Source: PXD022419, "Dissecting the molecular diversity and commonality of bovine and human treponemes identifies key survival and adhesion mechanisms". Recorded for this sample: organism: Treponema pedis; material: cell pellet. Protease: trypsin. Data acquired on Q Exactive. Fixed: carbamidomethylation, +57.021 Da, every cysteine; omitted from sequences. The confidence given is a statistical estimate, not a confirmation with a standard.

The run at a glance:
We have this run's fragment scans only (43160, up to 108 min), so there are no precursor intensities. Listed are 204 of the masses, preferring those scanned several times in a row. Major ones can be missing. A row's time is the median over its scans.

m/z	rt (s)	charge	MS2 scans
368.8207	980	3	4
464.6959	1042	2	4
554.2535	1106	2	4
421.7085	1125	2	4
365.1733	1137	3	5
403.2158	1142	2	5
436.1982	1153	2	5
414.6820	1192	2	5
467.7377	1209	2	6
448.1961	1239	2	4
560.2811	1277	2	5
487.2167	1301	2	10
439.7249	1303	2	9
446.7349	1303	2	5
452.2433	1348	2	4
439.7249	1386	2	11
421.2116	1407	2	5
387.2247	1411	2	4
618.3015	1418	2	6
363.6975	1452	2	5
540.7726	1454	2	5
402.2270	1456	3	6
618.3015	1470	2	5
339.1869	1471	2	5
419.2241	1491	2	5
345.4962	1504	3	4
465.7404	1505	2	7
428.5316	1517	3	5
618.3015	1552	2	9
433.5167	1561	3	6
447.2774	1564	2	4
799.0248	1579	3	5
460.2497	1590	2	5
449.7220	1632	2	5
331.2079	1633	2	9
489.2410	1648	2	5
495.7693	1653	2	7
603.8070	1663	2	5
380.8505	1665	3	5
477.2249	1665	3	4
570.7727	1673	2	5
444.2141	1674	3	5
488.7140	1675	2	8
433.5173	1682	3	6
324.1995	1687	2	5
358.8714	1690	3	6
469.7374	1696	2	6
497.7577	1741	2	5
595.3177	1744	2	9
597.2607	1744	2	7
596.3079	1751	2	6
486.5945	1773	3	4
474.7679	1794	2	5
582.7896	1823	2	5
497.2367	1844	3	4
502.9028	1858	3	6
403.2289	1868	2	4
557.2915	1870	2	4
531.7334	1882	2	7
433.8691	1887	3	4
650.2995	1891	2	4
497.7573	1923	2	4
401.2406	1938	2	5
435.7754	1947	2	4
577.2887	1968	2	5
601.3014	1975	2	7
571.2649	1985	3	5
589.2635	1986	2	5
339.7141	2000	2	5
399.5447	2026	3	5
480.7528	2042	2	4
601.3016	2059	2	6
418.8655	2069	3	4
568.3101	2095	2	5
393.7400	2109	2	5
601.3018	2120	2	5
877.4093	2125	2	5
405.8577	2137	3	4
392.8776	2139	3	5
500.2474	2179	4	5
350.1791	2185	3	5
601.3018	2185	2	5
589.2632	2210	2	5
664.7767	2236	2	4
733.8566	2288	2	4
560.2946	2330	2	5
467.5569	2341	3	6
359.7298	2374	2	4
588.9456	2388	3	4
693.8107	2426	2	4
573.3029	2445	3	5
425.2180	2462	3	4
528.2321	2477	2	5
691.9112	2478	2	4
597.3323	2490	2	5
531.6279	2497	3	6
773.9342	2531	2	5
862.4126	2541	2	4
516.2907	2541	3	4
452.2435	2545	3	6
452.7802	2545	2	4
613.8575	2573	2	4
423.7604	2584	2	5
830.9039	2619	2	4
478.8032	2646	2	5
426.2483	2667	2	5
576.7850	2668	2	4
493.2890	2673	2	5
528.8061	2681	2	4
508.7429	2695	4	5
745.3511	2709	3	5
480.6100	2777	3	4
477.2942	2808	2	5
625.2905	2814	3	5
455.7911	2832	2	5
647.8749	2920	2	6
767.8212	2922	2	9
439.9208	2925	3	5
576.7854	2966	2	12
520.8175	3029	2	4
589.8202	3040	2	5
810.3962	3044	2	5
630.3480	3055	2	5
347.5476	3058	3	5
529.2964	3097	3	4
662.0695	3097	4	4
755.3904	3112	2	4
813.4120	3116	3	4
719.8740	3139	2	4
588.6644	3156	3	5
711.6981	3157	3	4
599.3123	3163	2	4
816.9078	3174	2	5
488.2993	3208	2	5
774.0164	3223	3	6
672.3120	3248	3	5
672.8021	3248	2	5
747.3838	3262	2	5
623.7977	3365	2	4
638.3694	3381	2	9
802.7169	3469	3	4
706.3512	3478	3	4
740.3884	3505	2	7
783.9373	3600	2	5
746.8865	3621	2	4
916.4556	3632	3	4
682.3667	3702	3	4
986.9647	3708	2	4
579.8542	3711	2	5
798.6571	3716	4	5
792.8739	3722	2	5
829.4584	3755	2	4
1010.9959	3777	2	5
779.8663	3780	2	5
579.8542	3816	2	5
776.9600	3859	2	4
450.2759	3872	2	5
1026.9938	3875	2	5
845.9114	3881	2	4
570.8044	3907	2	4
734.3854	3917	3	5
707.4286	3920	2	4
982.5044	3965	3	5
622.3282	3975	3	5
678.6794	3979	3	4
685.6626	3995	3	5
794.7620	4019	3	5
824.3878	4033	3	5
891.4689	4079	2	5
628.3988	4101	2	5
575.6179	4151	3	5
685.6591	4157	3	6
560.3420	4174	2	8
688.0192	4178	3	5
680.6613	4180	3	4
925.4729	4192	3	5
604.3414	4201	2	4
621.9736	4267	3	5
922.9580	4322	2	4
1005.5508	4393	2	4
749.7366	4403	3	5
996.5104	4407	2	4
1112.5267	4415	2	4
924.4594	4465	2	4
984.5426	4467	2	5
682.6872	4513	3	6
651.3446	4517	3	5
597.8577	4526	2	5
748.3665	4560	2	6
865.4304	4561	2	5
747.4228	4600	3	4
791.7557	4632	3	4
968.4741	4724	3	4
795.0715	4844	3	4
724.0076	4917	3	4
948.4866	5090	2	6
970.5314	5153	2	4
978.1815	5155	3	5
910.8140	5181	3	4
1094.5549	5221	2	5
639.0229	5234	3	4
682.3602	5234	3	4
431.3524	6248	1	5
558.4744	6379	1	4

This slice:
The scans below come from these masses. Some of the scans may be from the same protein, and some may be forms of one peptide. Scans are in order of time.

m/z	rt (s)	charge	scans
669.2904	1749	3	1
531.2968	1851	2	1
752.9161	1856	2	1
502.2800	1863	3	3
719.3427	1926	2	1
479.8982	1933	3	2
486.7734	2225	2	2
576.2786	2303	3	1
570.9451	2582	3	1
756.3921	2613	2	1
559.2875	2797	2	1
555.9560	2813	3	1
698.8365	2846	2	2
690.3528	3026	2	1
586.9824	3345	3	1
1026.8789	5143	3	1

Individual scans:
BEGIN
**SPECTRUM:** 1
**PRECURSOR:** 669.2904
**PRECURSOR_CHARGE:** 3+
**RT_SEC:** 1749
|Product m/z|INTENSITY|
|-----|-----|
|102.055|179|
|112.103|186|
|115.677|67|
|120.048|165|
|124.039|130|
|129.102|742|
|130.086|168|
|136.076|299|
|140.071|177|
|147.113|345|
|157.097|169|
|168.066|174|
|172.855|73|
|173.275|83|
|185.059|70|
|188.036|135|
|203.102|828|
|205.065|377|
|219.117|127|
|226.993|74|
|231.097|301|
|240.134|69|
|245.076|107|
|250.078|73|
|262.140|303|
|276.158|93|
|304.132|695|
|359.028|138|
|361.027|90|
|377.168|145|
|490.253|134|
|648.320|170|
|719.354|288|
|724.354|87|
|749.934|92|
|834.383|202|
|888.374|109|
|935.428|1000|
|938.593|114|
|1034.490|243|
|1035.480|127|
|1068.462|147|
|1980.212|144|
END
Fragment matches:
- 102.055: Imm-E
- 129.102: y1-H2O
- 130.086: y1-NH3
- 136.076: Imm-Y
- 147.113: y1
- 203.102: a2
- 231.097: b2
- 276.158: y2
- 724.354: y6
- 888.374: y15^2
Best hit: TEDEDGYKTENGYDLEK (very likely)
Source protein: Lipoprotein (TPE_1955, S6A8U3, Treponema pedis)
Apparently also in the isolation window: VGM(+15.99)VTDAGTIDDK, 2+, precursor 669.32. Ions: b2 157.097, y2 262.140, b3 304.132, y3 377.168, y4 490.253, y6 648.320, y7 719.354, y8 834.383, y9 935.428

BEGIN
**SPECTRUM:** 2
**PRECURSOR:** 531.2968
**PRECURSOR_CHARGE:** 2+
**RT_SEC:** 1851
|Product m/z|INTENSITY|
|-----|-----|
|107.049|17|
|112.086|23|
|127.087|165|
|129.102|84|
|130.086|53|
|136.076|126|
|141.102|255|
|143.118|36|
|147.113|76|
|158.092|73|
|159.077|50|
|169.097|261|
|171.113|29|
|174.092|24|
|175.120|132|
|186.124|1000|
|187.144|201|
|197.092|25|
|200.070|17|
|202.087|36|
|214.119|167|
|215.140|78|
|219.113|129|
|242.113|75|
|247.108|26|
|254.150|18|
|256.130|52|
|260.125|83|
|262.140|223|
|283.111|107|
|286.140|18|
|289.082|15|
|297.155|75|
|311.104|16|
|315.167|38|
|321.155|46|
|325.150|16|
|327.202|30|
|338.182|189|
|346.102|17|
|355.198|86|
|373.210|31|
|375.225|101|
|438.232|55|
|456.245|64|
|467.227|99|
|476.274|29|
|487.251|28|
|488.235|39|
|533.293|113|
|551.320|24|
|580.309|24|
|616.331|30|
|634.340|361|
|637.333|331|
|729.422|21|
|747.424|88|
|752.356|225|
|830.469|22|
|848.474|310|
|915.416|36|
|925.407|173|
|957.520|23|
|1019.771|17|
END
Fragment matches:
- 129.102: y1-H2O
- 130.086: y1-NH3
- 147.113: y1
- 159.077: internal TG
- 186.124: a2
- 187.144: internal TI-CO
- 197.092: b2-NH3
- 214.119: b2
- 215.140: internal TI
- 242.113: internal TGT-H2O
- 260.125: internal TGT
- 262.140: y2
- 297.155: b3-H2O
- 315.167: b3
- 373.210: internal TITG
- 375.225: y3
- 476.274: y4
- 533.293: y5
- 616.331: y6-H2O
- 634.340: y6
- 729.422: y7-H2O
- 747.424: y7
- 830.469: y8-H2O
- 848.474: y8
Best hit: NVTITGTIDK (near certain)
Source protein: Lipoprotein (TPE_1566, S6A443, Treponema pedis)
Apparently also in the isolation window: M(+15.99)YDGIEYR, 2+, precursor 531.73. Ions: y1 175.120, b2 311.104, y2 338.182, y3 467.227, y4 580.309, y5 637.333, y6 752.356, y7 915.416

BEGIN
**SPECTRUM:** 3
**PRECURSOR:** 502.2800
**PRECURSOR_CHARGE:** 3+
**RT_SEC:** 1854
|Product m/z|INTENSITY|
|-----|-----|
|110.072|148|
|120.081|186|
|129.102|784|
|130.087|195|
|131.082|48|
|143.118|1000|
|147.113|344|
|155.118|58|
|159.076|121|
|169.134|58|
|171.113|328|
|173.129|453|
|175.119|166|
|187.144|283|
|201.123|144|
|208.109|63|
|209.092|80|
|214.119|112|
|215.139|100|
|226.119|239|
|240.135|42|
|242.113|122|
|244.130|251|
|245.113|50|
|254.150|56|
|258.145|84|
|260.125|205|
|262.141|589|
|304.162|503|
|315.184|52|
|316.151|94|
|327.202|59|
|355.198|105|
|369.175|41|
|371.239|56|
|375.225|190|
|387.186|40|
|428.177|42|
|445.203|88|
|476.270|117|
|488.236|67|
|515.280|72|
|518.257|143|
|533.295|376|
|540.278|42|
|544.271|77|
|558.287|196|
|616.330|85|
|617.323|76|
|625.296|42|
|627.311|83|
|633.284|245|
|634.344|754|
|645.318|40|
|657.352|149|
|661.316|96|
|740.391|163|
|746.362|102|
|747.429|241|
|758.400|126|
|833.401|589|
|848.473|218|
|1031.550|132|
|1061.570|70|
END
Compared with scan 2, the neutral mass is about 443.24 Da heavier. Recurring here: scan 2's y1, y2, y3, y4, y5, y6, y7 and y8. Shifted by that mass: that scan's b2 to 657.352 (b6 here), b3 to 758.400 (b7 here).
Fragment matches:
- 129.102: y1-H2O
- 130.087: y1-NH3
- 131.082: internal TG-CO
- 147.113: y1
- 159.076: internal TG
- 173.129: a2
- 187.144: internal TI-CO
- 201.123: b2
- 214.119: internal NV
- 215.139: internal TI
- 242.113: internal TGT-H2O
- 244.130: y2-H2O
- 245.113: y2-NH3
- 258.145: y5-H2O^2
- 260.125: internal TGT
- 262.141: y2
- 316.151: b3
- 375.225: y3
- 387.186: internal GTID
- 445.203: internal SDKN
- 476.270: y4
- 515.280: b10^2
- 533.295: y5
- 540.278: b5-H2O
- 558.287: b5
- 616.330: y6-H2O
- 617.323: y6-NH3
- 634.344: y6
- 657.352: b6
- 740.391: b7-H2O
- 747.429: y7
- 758.400: b7
- 848.473: y8
- 1061.570: y10
Best hit: ISDKNVTITGTIDK (near certain)
Source protein: Lipoprotein (TPE_1566, S6A443, Treponema pedis)

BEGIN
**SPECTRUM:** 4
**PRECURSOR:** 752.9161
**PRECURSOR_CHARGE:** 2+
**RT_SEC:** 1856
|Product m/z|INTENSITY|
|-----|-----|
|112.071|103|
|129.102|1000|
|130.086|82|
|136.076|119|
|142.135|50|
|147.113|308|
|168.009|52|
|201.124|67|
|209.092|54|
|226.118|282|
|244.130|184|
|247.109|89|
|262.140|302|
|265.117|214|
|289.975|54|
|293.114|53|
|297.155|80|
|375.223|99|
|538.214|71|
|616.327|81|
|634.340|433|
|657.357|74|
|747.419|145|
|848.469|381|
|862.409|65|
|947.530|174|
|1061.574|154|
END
The same neutral mass as scan 3, in a different charge state and at about the same time. Shared peaks include scan 3's b6, y1, y2, y3, y6, y7, y8 and y10.
Fragment matches:
- 129.102: y1-H2O
- 130.086: y1-NH3
- 147.113: y1
- 201.124: b2
- 244.130: y2-H2O
- 262.140: y2
- 375.223: y3
- 616.327: y6-H2O
- 634.340: y6
- 657.357: b6
- 747.419: y7
- 848.469: y8
- 947.530: y9
- 1061.574: y10
Best hit: ISDKNVTITGTIDK (near certain)
Source protein: Lipoprotein (TPE_1566, S6A443, Treponema pedis)

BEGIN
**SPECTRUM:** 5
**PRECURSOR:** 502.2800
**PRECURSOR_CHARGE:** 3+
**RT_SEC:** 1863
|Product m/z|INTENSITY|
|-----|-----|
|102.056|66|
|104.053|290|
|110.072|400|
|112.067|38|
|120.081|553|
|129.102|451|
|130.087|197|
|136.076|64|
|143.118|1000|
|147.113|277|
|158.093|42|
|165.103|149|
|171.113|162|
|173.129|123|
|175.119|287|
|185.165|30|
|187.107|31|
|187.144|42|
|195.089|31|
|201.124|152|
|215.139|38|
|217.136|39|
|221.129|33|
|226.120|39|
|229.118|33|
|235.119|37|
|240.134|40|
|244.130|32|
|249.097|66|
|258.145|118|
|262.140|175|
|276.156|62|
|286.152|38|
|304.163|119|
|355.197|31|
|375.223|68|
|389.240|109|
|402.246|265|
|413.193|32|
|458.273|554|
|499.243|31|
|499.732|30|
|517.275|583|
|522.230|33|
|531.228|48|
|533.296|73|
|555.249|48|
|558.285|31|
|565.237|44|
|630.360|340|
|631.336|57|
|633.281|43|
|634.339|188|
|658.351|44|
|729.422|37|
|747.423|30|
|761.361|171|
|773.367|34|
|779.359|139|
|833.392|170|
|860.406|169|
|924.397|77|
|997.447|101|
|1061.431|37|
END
Same precursor as scan 3 and at about the same time. The peaks in common include that scan's b2, b5, y1, y2, y3, y5, y6 and y7.
Fragment matches:
- 129.102: y1-H2O
- 130.087: y1-NH3
- 147.113: y1
- 173.129: a2
- 201.124: b2
- 244.130: y2-H2O
- 258.145: y5-H2O^2
- 262.140: y2
- 375.223: y3
- 533.296: y5
- 558.285: b5
- 634.339: y6
- 729.422: y7-H2O
- 747.423: y7
Best hit: ISDKNVTITGTIDK (near certain)
Source protein: Lipoprotein (TPE_1566, S6A443, Treponema pedis)

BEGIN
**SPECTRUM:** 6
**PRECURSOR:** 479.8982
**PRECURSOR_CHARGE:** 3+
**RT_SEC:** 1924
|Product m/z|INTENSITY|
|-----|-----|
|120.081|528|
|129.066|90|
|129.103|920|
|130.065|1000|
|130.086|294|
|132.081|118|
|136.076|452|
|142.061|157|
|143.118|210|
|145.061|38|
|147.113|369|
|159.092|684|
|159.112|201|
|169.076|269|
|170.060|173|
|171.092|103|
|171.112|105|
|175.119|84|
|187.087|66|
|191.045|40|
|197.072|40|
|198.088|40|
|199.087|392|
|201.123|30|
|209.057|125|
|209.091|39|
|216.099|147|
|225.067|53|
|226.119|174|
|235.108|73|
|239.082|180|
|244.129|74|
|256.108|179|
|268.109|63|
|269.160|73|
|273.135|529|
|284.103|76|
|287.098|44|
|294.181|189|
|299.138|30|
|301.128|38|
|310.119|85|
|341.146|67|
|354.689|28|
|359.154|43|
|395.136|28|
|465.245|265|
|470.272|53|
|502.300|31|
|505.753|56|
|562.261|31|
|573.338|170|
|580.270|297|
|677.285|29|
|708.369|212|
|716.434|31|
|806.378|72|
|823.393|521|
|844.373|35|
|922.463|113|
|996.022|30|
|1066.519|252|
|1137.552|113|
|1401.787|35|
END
Fragment matches:
- 120.081: Imm-F
- 129.066: internal AG
- 129.103: y1-H2O
- 130.086: y1-NH3
- 145.061: internal GS
- 147.113: y1
- 159.092: Imm-W
- 198.088: internal AGS-H2O
- 216.099: internal AGS
- 244.129: internal DK
- 273.135: a2
- 284.103: b2-NH3
- 287.098: internal DGN
- 294.181: y2
- 301.128: b2
- 354.689: y6^2
- 359.154: internal DKD
- 465.245: y4
- 562.261: y5-H2O
- 580.270: y5
- 708.369: y6
- 806.378: y7-NH3
- 823.393: y7
- 922.463: y8
- 1066.519: y10
- 1137.552: y11
Best hit: NWAGSVDKDGNFK (very likely)
Source protein: Lipoprotein (TPE_1566, S6A443, Treponema pedis)

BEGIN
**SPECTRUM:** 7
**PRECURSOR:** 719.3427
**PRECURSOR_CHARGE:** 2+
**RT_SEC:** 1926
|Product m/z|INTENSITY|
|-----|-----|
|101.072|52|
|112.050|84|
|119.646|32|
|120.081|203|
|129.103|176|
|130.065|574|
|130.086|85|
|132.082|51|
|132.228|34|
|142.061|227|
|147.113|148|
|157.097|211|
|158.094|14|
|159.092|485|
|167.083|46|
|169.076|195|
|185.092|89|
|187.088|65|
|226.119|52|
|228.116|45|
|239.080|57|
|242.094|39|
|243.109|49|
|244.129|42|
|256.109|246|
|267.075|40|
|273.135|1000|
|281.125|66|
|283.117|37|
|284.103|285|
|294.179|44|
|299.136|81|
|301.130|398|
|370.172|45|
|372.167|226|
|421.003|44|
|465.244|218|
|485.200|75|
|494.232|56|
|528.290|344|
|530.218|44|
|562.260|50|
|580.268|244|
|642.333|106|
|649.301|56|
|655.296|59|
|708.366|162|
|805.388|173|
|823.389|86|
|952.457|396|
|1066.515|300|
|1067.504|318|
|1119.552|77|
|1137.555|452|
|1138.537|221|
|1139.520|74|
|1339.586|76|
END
Same neutral mass as scan 6, at another charge and at about the same time. Shared peaks include that scan's y1, y2, y4, y5, y6, y7, y10 and y11.
Fragment matches:
- 120.081: Imm-F
- 129.103: y1-H2O
- 130.086: y1-NH3
- 147.113: y1
- 159.092: Imm-W
- 244.129: internal DK
- 273.135: a2
- 283.117: b2-H2O
- 284.103: b2-NH3
- 294.179: y2
- 301.130: b2
- 372.167: b3
- 465.244: y4
- 562.260: y5-H2O
- 580.268: y5
- 708.366: y6
- 805.388: y7-H2O
- 823.389: y7
- 1066.515: y10
- 1119.552: y11-H2O
- 1137.555: y11
Best hit: NWAGSVDKDGNFK (near certain)
Source protein: Lipoprotein (TPE_1566, S6A443, Treponema pedis)

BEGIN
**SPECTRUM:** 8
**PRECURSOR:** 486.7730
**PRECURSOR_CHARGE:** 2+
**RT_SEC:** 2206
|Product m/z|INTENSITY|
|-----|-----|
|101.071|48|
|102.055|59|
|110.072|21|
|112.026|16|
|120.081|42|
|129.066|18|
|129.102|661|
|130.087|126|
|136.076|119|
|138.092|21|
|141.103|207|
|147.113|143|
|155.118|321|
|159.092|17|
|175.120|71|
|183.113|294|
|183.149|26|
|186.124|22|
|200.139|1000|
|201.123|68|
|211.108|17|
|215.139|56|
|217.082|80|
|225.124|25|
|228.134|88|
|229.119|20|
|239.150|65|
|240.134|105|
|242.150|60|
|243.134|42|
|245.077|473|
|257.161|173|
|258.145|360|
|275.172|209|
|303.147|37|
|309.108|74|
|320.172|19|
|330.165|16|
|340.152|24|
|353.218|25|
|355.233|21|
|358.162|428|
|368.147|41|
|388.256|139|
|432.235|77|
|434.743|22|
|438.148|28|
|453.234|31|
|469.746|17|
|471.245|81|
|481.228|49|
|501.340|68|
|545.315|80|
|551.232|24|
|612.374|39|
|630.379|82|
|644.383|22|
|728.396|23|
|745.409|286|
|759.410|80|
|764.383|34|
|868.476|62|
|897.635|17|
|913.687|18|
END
Fragment matches:
- 101.071: Imm-Q
- 102.055: Imm-E
- 129.102: y1-H2O
- 130.087: y1-NH3
- 147.113: y1
- 200.139: a2
- 211.108: b2-NH3
- 228.134: b2
- 257.161: y2-H2O
- 258.145: y2-NH3
- 275.172: y2
- 340.152: internal IDE-H2O
- 355.233: internal LIQ
- 358.162: internal IDE
- 388.256: y3
- 471.245: internal IDEL
- 501.340: y4
- 612.374: y5-H2O
- 630.379: y5
- 745.409: y6
Best hit: NIDELIQK (near certain)
Source protein: Lipoprotein (TPE_1955, S6A8U3, Treponema pedis)

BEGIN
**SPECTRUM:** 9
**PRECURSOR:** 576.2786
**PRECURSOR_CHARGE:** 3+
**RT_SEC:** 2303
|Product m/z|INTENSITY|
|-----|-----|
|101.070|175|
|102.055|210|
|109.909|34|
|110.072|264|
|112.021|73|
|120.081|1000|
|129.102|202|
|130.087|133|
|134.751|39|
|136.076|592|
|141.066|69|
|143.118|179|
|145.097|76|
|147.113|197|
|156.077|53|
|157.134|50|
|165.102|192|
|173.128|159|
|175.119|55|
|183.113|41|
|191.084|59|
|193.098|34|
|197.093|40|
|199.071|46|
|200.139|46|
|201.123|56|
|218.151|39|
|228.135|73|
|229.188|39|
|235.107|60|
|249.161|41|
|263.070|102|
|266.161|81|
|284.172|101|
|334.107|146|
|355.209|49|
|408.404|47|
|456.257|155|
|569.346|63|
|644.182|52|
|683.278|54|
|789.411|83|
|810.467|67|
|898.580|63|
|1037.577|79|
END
Fragment matches:
- 102.055: Imm-E
- 110.072: Imm-H
- 129.102: y1-H2O
- 130.087: y1-NH3
- 136.076: Imm-Y
- 147.113: y1
- 266.161: y2-H2O
- 284.172: y2
- 334.107: b3
- 355.209: y3
- 456.257: y4
- 569.346: y5
Best hit: ADM(+15.99)AYIGAEGYITAHK (very likely)
Source protein: Lipoprotein (TPE_1955, S6A8U3, Treponema pedis)

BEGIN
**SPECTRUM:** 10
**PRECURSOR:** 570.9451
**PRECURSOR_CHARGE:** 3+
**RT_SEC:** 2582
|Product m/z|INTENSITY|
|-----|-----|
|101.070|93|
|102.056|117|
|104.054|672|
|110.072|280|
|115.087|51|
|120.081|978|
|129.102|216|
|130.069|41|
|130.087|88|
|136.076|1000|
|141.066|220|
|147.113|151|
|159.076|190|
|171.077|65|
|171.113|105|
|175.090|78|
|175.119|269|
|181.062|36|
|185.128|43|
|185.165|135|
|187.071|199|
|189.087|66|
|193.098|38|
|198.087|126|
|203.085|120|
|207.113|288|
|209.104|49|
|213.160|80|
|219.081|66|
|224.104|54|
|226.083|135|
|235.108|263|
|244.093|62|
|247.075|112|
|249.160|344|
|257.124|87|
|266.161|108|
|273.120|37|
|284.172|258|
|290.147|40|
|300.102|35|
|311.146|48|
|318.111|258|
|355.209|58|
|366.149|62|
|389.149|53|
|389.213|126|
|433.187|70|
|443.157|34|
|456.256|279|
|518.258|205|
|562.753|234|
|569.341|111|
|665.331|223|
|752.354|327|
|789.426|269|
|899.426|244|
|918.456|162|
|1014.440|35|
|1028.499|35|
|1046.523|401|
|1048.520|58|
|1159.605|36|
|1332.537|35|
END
Against scan 9, this peptide measures about 16.00 Da lighter. Recurring here: that scan's y1, y2, y3, y4 and y5. Shifted by that mass: that scan's b3 to 318.111.
Fragment matches:
- 102.056: Imm-E
- 104.054: Imm-M
- 110.072: Imm-H
- 129.102: y1-H2O
- 130.087: y1-NH3
- 136.076: Imm-Y
- 147.113: y1
- 159.076: a2
- 171.113: internal IG
- 175.090: internal MA-CO
- 187.071: b2
- 203.085: internal MA
- 207.113: internal AY-CO
- 209.104: internal AH
- 219.081: internal DM-CO
- 235.108: internal AY
- 247.075: internal DM
- 266.161: y2-H2O
- 284.172: y2
- 300.102: b3-H2O
- 318.111: b3
- 355.209: y3
- 366.149: internal MAY
- 389.149: b4
- 456.256: y4
- 569.341: y5
- 789.426: y7
- 1046.523: y10
- 1159.605: y11
Best hit: ADMAYIGAEGYITAHK (near certain)
Source protein: Lipoprotein (TPE_1955, S6A8U3, Treponema pedis)
Apparently also in the isolation window: QDFSFEVDR, 2+, precursor 571.76. Ions: y1 175.119, b2 244.093, y2 290.147, y3 389.213, y4 518.258, y6 752.354, y7 899.426

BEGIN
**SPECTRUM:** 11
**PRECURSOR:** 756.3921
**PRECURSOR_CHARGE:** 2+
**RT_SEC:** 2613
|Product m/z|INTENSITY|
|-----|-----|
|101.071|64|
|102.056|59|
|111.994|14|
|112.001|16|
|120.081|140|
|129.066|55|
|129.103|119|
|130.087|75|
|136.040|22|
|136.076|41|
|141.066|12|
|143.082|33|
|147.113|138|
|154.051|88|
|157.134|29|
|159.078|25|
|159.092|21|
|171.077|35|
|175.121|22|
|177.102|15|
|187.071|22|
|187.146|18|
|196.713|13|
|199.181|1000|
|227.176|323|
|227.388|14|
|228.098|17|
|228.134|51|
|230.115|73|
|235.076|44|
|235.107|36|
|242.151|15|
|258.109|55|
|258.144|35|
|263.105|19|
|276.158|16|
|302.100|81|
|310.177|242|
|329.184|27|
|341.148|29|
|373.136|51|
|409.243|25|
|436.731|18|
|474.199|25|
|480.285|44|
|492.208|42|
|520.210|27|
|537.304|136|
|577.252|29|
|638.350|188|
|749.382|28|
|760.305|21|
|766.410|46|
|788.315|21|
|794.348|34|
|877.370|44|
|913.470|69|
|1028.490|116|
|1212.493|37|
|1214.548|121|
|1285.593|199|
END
Fragment matches:
- 101.071: Imm-Q
- 102.056: Imm-E
- 120.081: Imm-F
- 129.066: internal AG
- 129.103: y1-H2O
- 130.087: y1-NH3
- 136.076: Imm-Y
- 141.066: internal TG-H2O
- 147.113: y1
- 159.078: internal TG
- 187.071: internal GE
- 199.181: a2
- 227.176: b2
- 228.134: internal GAV
- 230.115: internal QT
- 235.107: internal DF-CO
- 242.151: internal IAG
- 258.109: internal AGE
- 263.105: internal DF
- 302.100: internal GED
- 310.177: y2
- 329.184: internal TGAV
- 373.136: internal AGED
- 409.243: y3
- 480.285: y4
- 492.208: internal DFQT
- 537.304: y5
- 638.350: y6
- 749.382: y7-NH3
- 766.410: y7
- 913.470: y8
- 1028.490: y9
- 1214.548: y11
- 1285.593: y12
Best hit: LIAGEDFQTGAVYK (near certain)
Source protein: Lipoprotein (TPE_1955, S6A8U3, Treponema pedis)

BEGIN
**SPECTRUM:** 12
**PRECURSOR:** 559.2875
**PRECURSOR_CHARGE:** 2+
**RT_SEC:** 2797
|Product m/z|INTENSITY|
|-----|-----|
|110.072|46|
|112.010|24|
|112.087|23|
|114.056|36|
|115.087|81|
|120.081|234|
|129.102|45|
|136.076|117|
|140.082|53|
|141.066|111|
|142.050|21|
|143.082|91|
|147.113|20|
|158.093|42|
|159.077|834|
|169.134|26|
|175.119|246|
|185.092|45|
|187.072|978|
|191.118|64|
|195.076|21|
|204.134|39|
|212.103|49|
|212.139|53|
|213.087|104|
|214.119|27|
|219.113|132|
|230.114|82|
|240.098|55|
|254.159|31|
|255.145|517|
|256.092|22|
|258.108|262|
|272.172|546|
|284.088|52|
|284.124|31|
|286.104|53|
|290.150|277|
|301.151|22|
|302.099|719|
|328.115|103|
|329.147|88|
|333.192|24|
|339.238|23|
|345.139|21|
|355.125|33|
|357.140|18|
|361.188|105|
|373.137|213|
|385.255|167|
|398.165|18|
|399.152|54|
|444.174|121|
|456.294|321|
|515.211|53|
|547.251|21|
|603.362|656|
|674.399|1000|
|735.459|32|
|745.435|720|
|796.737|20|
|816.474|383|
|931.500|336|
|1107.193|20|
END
Fragment matches:
- 112.087: Imm-R-NH3
- 115.087: internal AA-CO
- 120.081: Imm-F
- 143.082: internal AA
- 158.093: y1-NH3
- 159.077: a2
- 175.119: y1
- 187.072: b2
- 191.118: internal AF-CO
- 214.119: internal AAA
- 219.113: internal AF
- 255.145: y2-NH3
- 258.108: internal ADA
- 272.172: y2
- 284.088: b3-H2O
- 290.150: internal AAF
- 302.099: b3
- 329.147: internal ADAA
- 345.139: a4
- 355.125: b4-H2O
- 361.188: internal AAAF
- 373.137: b4
- 385.255: y3
- 444.174: b5
- 456.294: y4
- 515.211: b6
- 603.362: y5
- 674.399: y6
- 745.435: y7
- 816.474: y8
- 931.500: y9
Best hit: DADAAAFAIPR (near certain)
Source protein: Lipoprotein (TPE_1955, S6A8U3, Treponema pedis)

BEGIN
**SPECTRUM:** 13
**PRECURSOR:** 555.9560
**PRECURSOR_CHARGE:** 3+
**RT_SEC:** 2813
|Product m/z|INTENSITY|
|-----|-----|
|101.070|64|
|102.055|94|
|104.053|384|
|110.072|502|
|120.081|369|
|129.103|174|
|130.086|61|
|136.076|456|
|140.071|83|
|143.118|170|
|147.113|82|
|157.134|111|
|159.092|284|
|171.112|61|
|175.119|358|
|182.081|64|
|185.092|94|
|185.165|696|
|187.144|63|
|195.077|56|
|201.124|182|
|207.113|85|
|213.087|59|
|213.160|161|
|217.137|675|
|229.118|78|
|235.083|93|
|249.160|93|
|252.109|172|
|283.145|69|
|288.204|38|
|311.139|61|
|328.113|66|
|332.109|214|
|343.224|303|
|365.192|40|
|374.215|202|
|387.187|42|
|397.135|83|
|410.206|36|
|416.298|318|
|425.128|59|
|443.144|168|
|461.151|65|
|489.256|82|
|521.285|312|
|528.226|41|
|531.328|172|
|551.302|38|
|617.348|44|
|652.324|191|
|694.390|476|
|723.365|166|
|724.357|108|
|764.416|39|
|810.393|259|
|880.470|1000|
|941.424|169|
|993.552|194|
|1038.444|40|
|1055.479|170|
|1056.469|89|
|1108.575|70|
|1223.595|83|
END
Fragment matches:
- 102.055: Imm-E
- 136.076: Imm-Y
- 159.092: Imm-W
- 175.119: y1
- 185.165: a2
- 213.160: b2
- 288.204: y2
- 332.109: internal TDD
- 416.298: y3
- 461.151: internal ETDD
- 531.328: y4
- 694.390: y5
- 880.470: y6
- 993.552: y7
- 1108.575: y8
Best hit: LVETDDIWYDKIR (near certain)
Source protein: Lipoprotein (TPE_1955, S6A8U3, Treponema pedis)
Apparently also in the isolation window: MIINHNMSAMFAQR, 3+, precursor 555.27. Ions: y3 374.215, y4 521.285, y5 652.324, b6 723.365, y7 810.393, y9 1055.479

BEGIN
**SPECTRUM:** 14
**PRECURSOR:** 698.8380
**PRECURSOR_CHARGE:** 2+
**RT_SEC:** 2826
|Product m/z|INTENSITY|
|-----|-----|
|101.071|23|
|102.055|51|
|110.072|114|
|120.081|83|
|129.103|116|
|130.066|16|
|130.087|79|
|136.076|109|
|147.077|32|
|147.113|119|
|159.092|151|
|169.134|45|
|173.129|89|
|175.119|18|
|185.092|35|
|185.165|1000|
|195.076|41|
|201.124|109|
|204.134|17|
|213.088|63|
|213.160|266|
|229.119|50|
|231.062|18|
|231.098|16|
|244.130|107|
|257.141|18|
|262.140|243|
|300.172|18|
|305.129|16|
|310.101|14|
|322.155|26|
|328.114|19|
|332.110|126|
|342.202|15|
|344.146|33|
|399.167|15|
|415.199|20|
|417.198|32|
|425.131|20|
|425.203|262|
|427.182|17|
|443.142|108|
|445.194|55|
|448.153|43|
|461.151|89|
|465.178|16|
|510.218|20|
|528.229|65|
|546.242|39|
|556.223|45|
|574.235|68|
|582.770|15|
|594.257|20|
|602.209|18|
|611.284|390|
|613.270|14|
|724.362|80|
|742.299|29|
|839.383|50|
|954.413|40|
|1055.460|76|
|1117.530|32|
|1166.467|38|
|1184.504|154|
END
Compared with scan 13, this peptide measures about 269.18 Da lighter. Shared peaks include that scan's b2. Shifted by that mass: that scan's y3 to 147.113 (y1 here), y4 to 262.140 (y2 here), y5 to 425.203 (y3 here), y6 to 611.284 (y4 here), y7 to 724.362 (y5 here).
Fragment matches:
- 102.055: Imm-E
- 129.103: y1-H2O
- 130.087: y1-NH3
- 136.076: Imm-Y
- 147.113: y1
- 159.092: Imm-W
- 185.165: a2
- 201.124: internal VE-CO
- 213.088: internal ET-H2O
- 213.160: b2
- 229.119: internal VE
- 231.062: internal DD
- 231.098: internal ET
- 244.130: y2-H2O
- 262.140: y2
- 300.172: internal IW
- 332.110: internal TDD
- 342.202: b3
- 344.146: internal DDI
- 415.199: internal DIW
- 425.203: y3
- 445.194: internal VETD
- 461.151: internal ETDD
- 465.178: internal WYD
- 528.229: y8^2
- 594.257: y4-NH3
- 611.284: y4
- 724.362: y5
- 839.383: y6
- 954.413: y7
- 1055.460: y8
- 1117.530: b9-H2O
- 1184.504: y9
Best hit: LVETDDIWYDK (near certain)
Source protein: Lipoprotein (TPE_1955, S6A8U3, Treponema pedis)

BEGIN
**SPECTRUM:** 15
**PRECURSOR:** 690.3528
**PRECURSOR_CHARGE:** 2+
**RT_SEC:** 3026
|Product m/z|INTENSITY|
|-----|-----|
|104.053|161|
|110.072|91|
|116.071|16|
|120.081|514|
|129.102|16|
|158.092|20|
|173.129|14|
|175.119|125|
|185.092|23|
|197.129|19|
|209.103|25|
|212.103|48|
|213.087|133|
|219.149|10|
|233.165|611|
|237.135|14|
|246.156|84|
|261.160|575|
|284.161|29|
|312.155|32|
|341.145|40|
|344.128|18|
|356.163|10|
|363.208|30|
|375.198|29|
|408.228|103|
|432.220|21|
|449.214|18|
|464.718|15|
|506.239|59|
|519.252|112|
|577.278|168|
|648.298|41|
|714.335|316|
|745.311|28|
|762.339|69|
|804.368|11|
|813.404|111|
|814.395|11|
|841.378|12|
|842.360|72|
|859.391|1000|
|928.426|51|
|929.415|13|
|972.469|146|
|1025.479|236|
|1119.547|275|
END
Fragment matches:
- 120.081: Imm-F
- 158.092: y1-NH3
- 175.119: y1
- 212.103: internal PN
- 233.165: a2
- 246.156: y2
- 261.160: b2
- 341.145: internal PNE
- 375.198: y3
- 408.228: b3
- 432.220: y4
- 519.252: y5
- 648.298: y6
- 745.311: y7-NH3
- 762.339: y7
- 841.378: y8-H2O
- 842.360: y8-NH3
- 859.391: y8
- 972.469: y9
- 1119.547: y10
Best hit: FIFLPNESGEAR (near certain)
Source protein: Lipoprotein (TPE_1955, S6A8U3, Treponema pedis)

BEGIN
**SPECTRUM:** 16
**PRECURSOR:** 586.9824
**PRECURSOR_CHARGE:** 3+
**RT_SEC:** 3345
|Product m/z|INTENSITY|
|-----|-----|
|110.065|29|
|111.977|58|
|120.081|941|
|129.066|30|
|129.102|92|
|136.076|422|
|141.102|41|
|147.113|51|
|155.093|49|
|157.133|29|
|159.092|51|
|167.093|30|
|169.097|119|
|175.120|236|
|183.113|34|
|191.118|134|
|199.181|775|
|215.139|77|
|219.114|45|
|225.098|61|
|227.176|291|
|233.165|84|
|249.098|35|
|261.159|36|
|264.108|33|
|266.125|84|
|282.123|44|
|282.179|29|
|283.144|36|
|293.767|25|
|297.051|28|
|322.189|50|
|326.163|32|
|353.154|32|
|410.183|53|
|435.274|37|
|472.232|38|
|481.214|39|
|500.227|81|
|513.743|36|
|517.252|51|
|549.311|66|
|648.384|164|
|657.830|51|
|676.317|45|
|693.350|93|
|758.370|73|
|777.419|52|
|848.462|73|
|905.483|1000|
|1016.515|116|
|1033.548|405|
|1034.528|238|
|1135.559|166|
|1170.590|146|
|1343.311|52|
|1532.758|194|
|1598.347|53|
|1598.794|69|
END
Fragment matches:
- 120.081: Imm-F
- 129.066: internal AG
- 175.120: y1
- 191.118: internal FA-CO
- 199.181: a2
- 219.114: internal FA
- 225.098: internal SH
- 227.176: b2
- 233.165: internal LF-CO
- 261.159: internal LF
- 266.125: internal HQ
- 322.189: y2
- 353.154: internal SHQ
- 435.274: y3
- 549.311: y4
- 648.384: y5
- 657.830: y12^2
- 693.350: y13^2
- 758.370: y14-NH3^2
- 777.419: y6
- 848.462: y7
- 905.483: y8
- 1016.515: y9-NH3
- 1033.548: y9
- 1170.590: y10
- 1532.758: y14
Best hit: ILFAGSHQGAEVNLFR (near certain)
Source protein: Lipoprotein (TPE_1955, S6A8U3, Treponema pedis)

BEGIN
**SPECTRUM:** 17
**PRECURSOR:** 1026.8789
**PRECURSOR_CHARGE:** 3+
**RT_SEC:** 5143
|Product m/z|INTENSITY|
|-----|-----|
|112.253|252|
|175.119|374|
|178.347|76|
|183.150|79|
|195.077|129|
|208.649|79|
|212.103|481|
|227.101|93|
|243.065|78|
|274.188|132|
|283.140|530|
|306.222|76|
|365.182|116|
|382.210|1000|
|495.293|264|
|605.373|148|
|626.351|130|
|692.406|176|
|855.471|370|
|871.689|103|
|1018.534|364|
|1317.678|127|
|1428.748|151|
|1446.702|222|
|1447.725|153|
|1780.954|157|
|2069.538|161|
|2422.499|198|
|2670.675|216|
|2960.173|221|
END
Fragment matches:
- 175.119: y1
- 195.077: b2-NH3
- 212.103: b2
- 274.188: y2
- 283.140: b3
- 365.182: b4-NH3
- 382.210: b4
- 495.293: b5
- 605.373: y5
- 626.351: internal PILTNS
- 692.406: y6
- 855.471: y7
- 1018.534: y8
- 1317.678: y11
Best hit: NPAVIPILTNSGPSGTLEDALYYSFIAVR (very likely)
Source protein: Lipoprotein (TPE_1955, S6A8U3, Treponema pedis)

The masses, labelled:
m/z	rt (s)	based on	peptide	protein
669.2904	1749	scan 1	TEDEDGYKTENGYDLEK	Lipoprotein (S6A8U3)
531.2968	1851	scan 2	NVTITGTIDK	Lipoprotein (S6A443)
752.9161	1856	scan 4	ISDKNVTITGTIDK	Lipoprotein (S6A443)
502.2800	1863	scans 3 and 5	ISDKNVTITGTIDK	Lipoprotein (S6A443)
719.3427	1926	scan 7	NWAGSVDKDGNFK	Lipoprotein (S6A443)
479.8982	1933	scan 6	NWAGSVDKDGNFK	Lipoprotein (S6A443)
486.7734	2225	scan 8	NIDELIQK	Lipoprotein (S6A8U3)
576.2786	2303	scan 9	ADM(+15.99)AYIGAEGYITAHK	Lipoprotein (S6A8U3)
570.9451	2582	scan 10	ADMAYIGAEGYITAHK	Lipoprotein (S6A8U3)
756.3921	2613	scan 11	LIAGEDFQTGAVYK	Lipoprotein (S6A8U3)
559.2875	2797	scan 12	DADAAAFAIPR	Lipoprotein (S6A8U3)
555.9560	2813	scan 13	LVETDDIWYDKIR	Lipoprotein (S6A8U3)
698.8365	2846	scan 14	LVETDDIWYDK	Lipoprotein (S6A8U3)
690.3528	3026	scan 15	FIFLPNESGEAR	Lipoprotein (S6A8U3)
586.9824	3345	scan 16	ILFAGSHQGAEVNLFR	Lipoprotein (S6A8U3)
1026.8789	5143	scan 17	NPAVIPILTNSGPSGTLEDALYYSFIAVR	Lipoprotein (S6A8U3)

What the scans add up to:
- Scans 1, 8, 9, 10, 11, 12, 13, 14, 15, 16 and 17: 10 peptides of Lipoprotein (TPE_1955, S6A8U3, Treponema pedis). These scans cover residues 36-47, 86-101, 103-148, 180-187, 194-209, 211-221, 228-241 and 322-334 of its 338 residues.
- Scans 2, 3, 4, 5, 6 and 7: 3 peptides of Lipoprotein (TPE_1566, S6A443, Treponema pedis). These scans cover residues 51-63 and 93-106 of its 129 residues.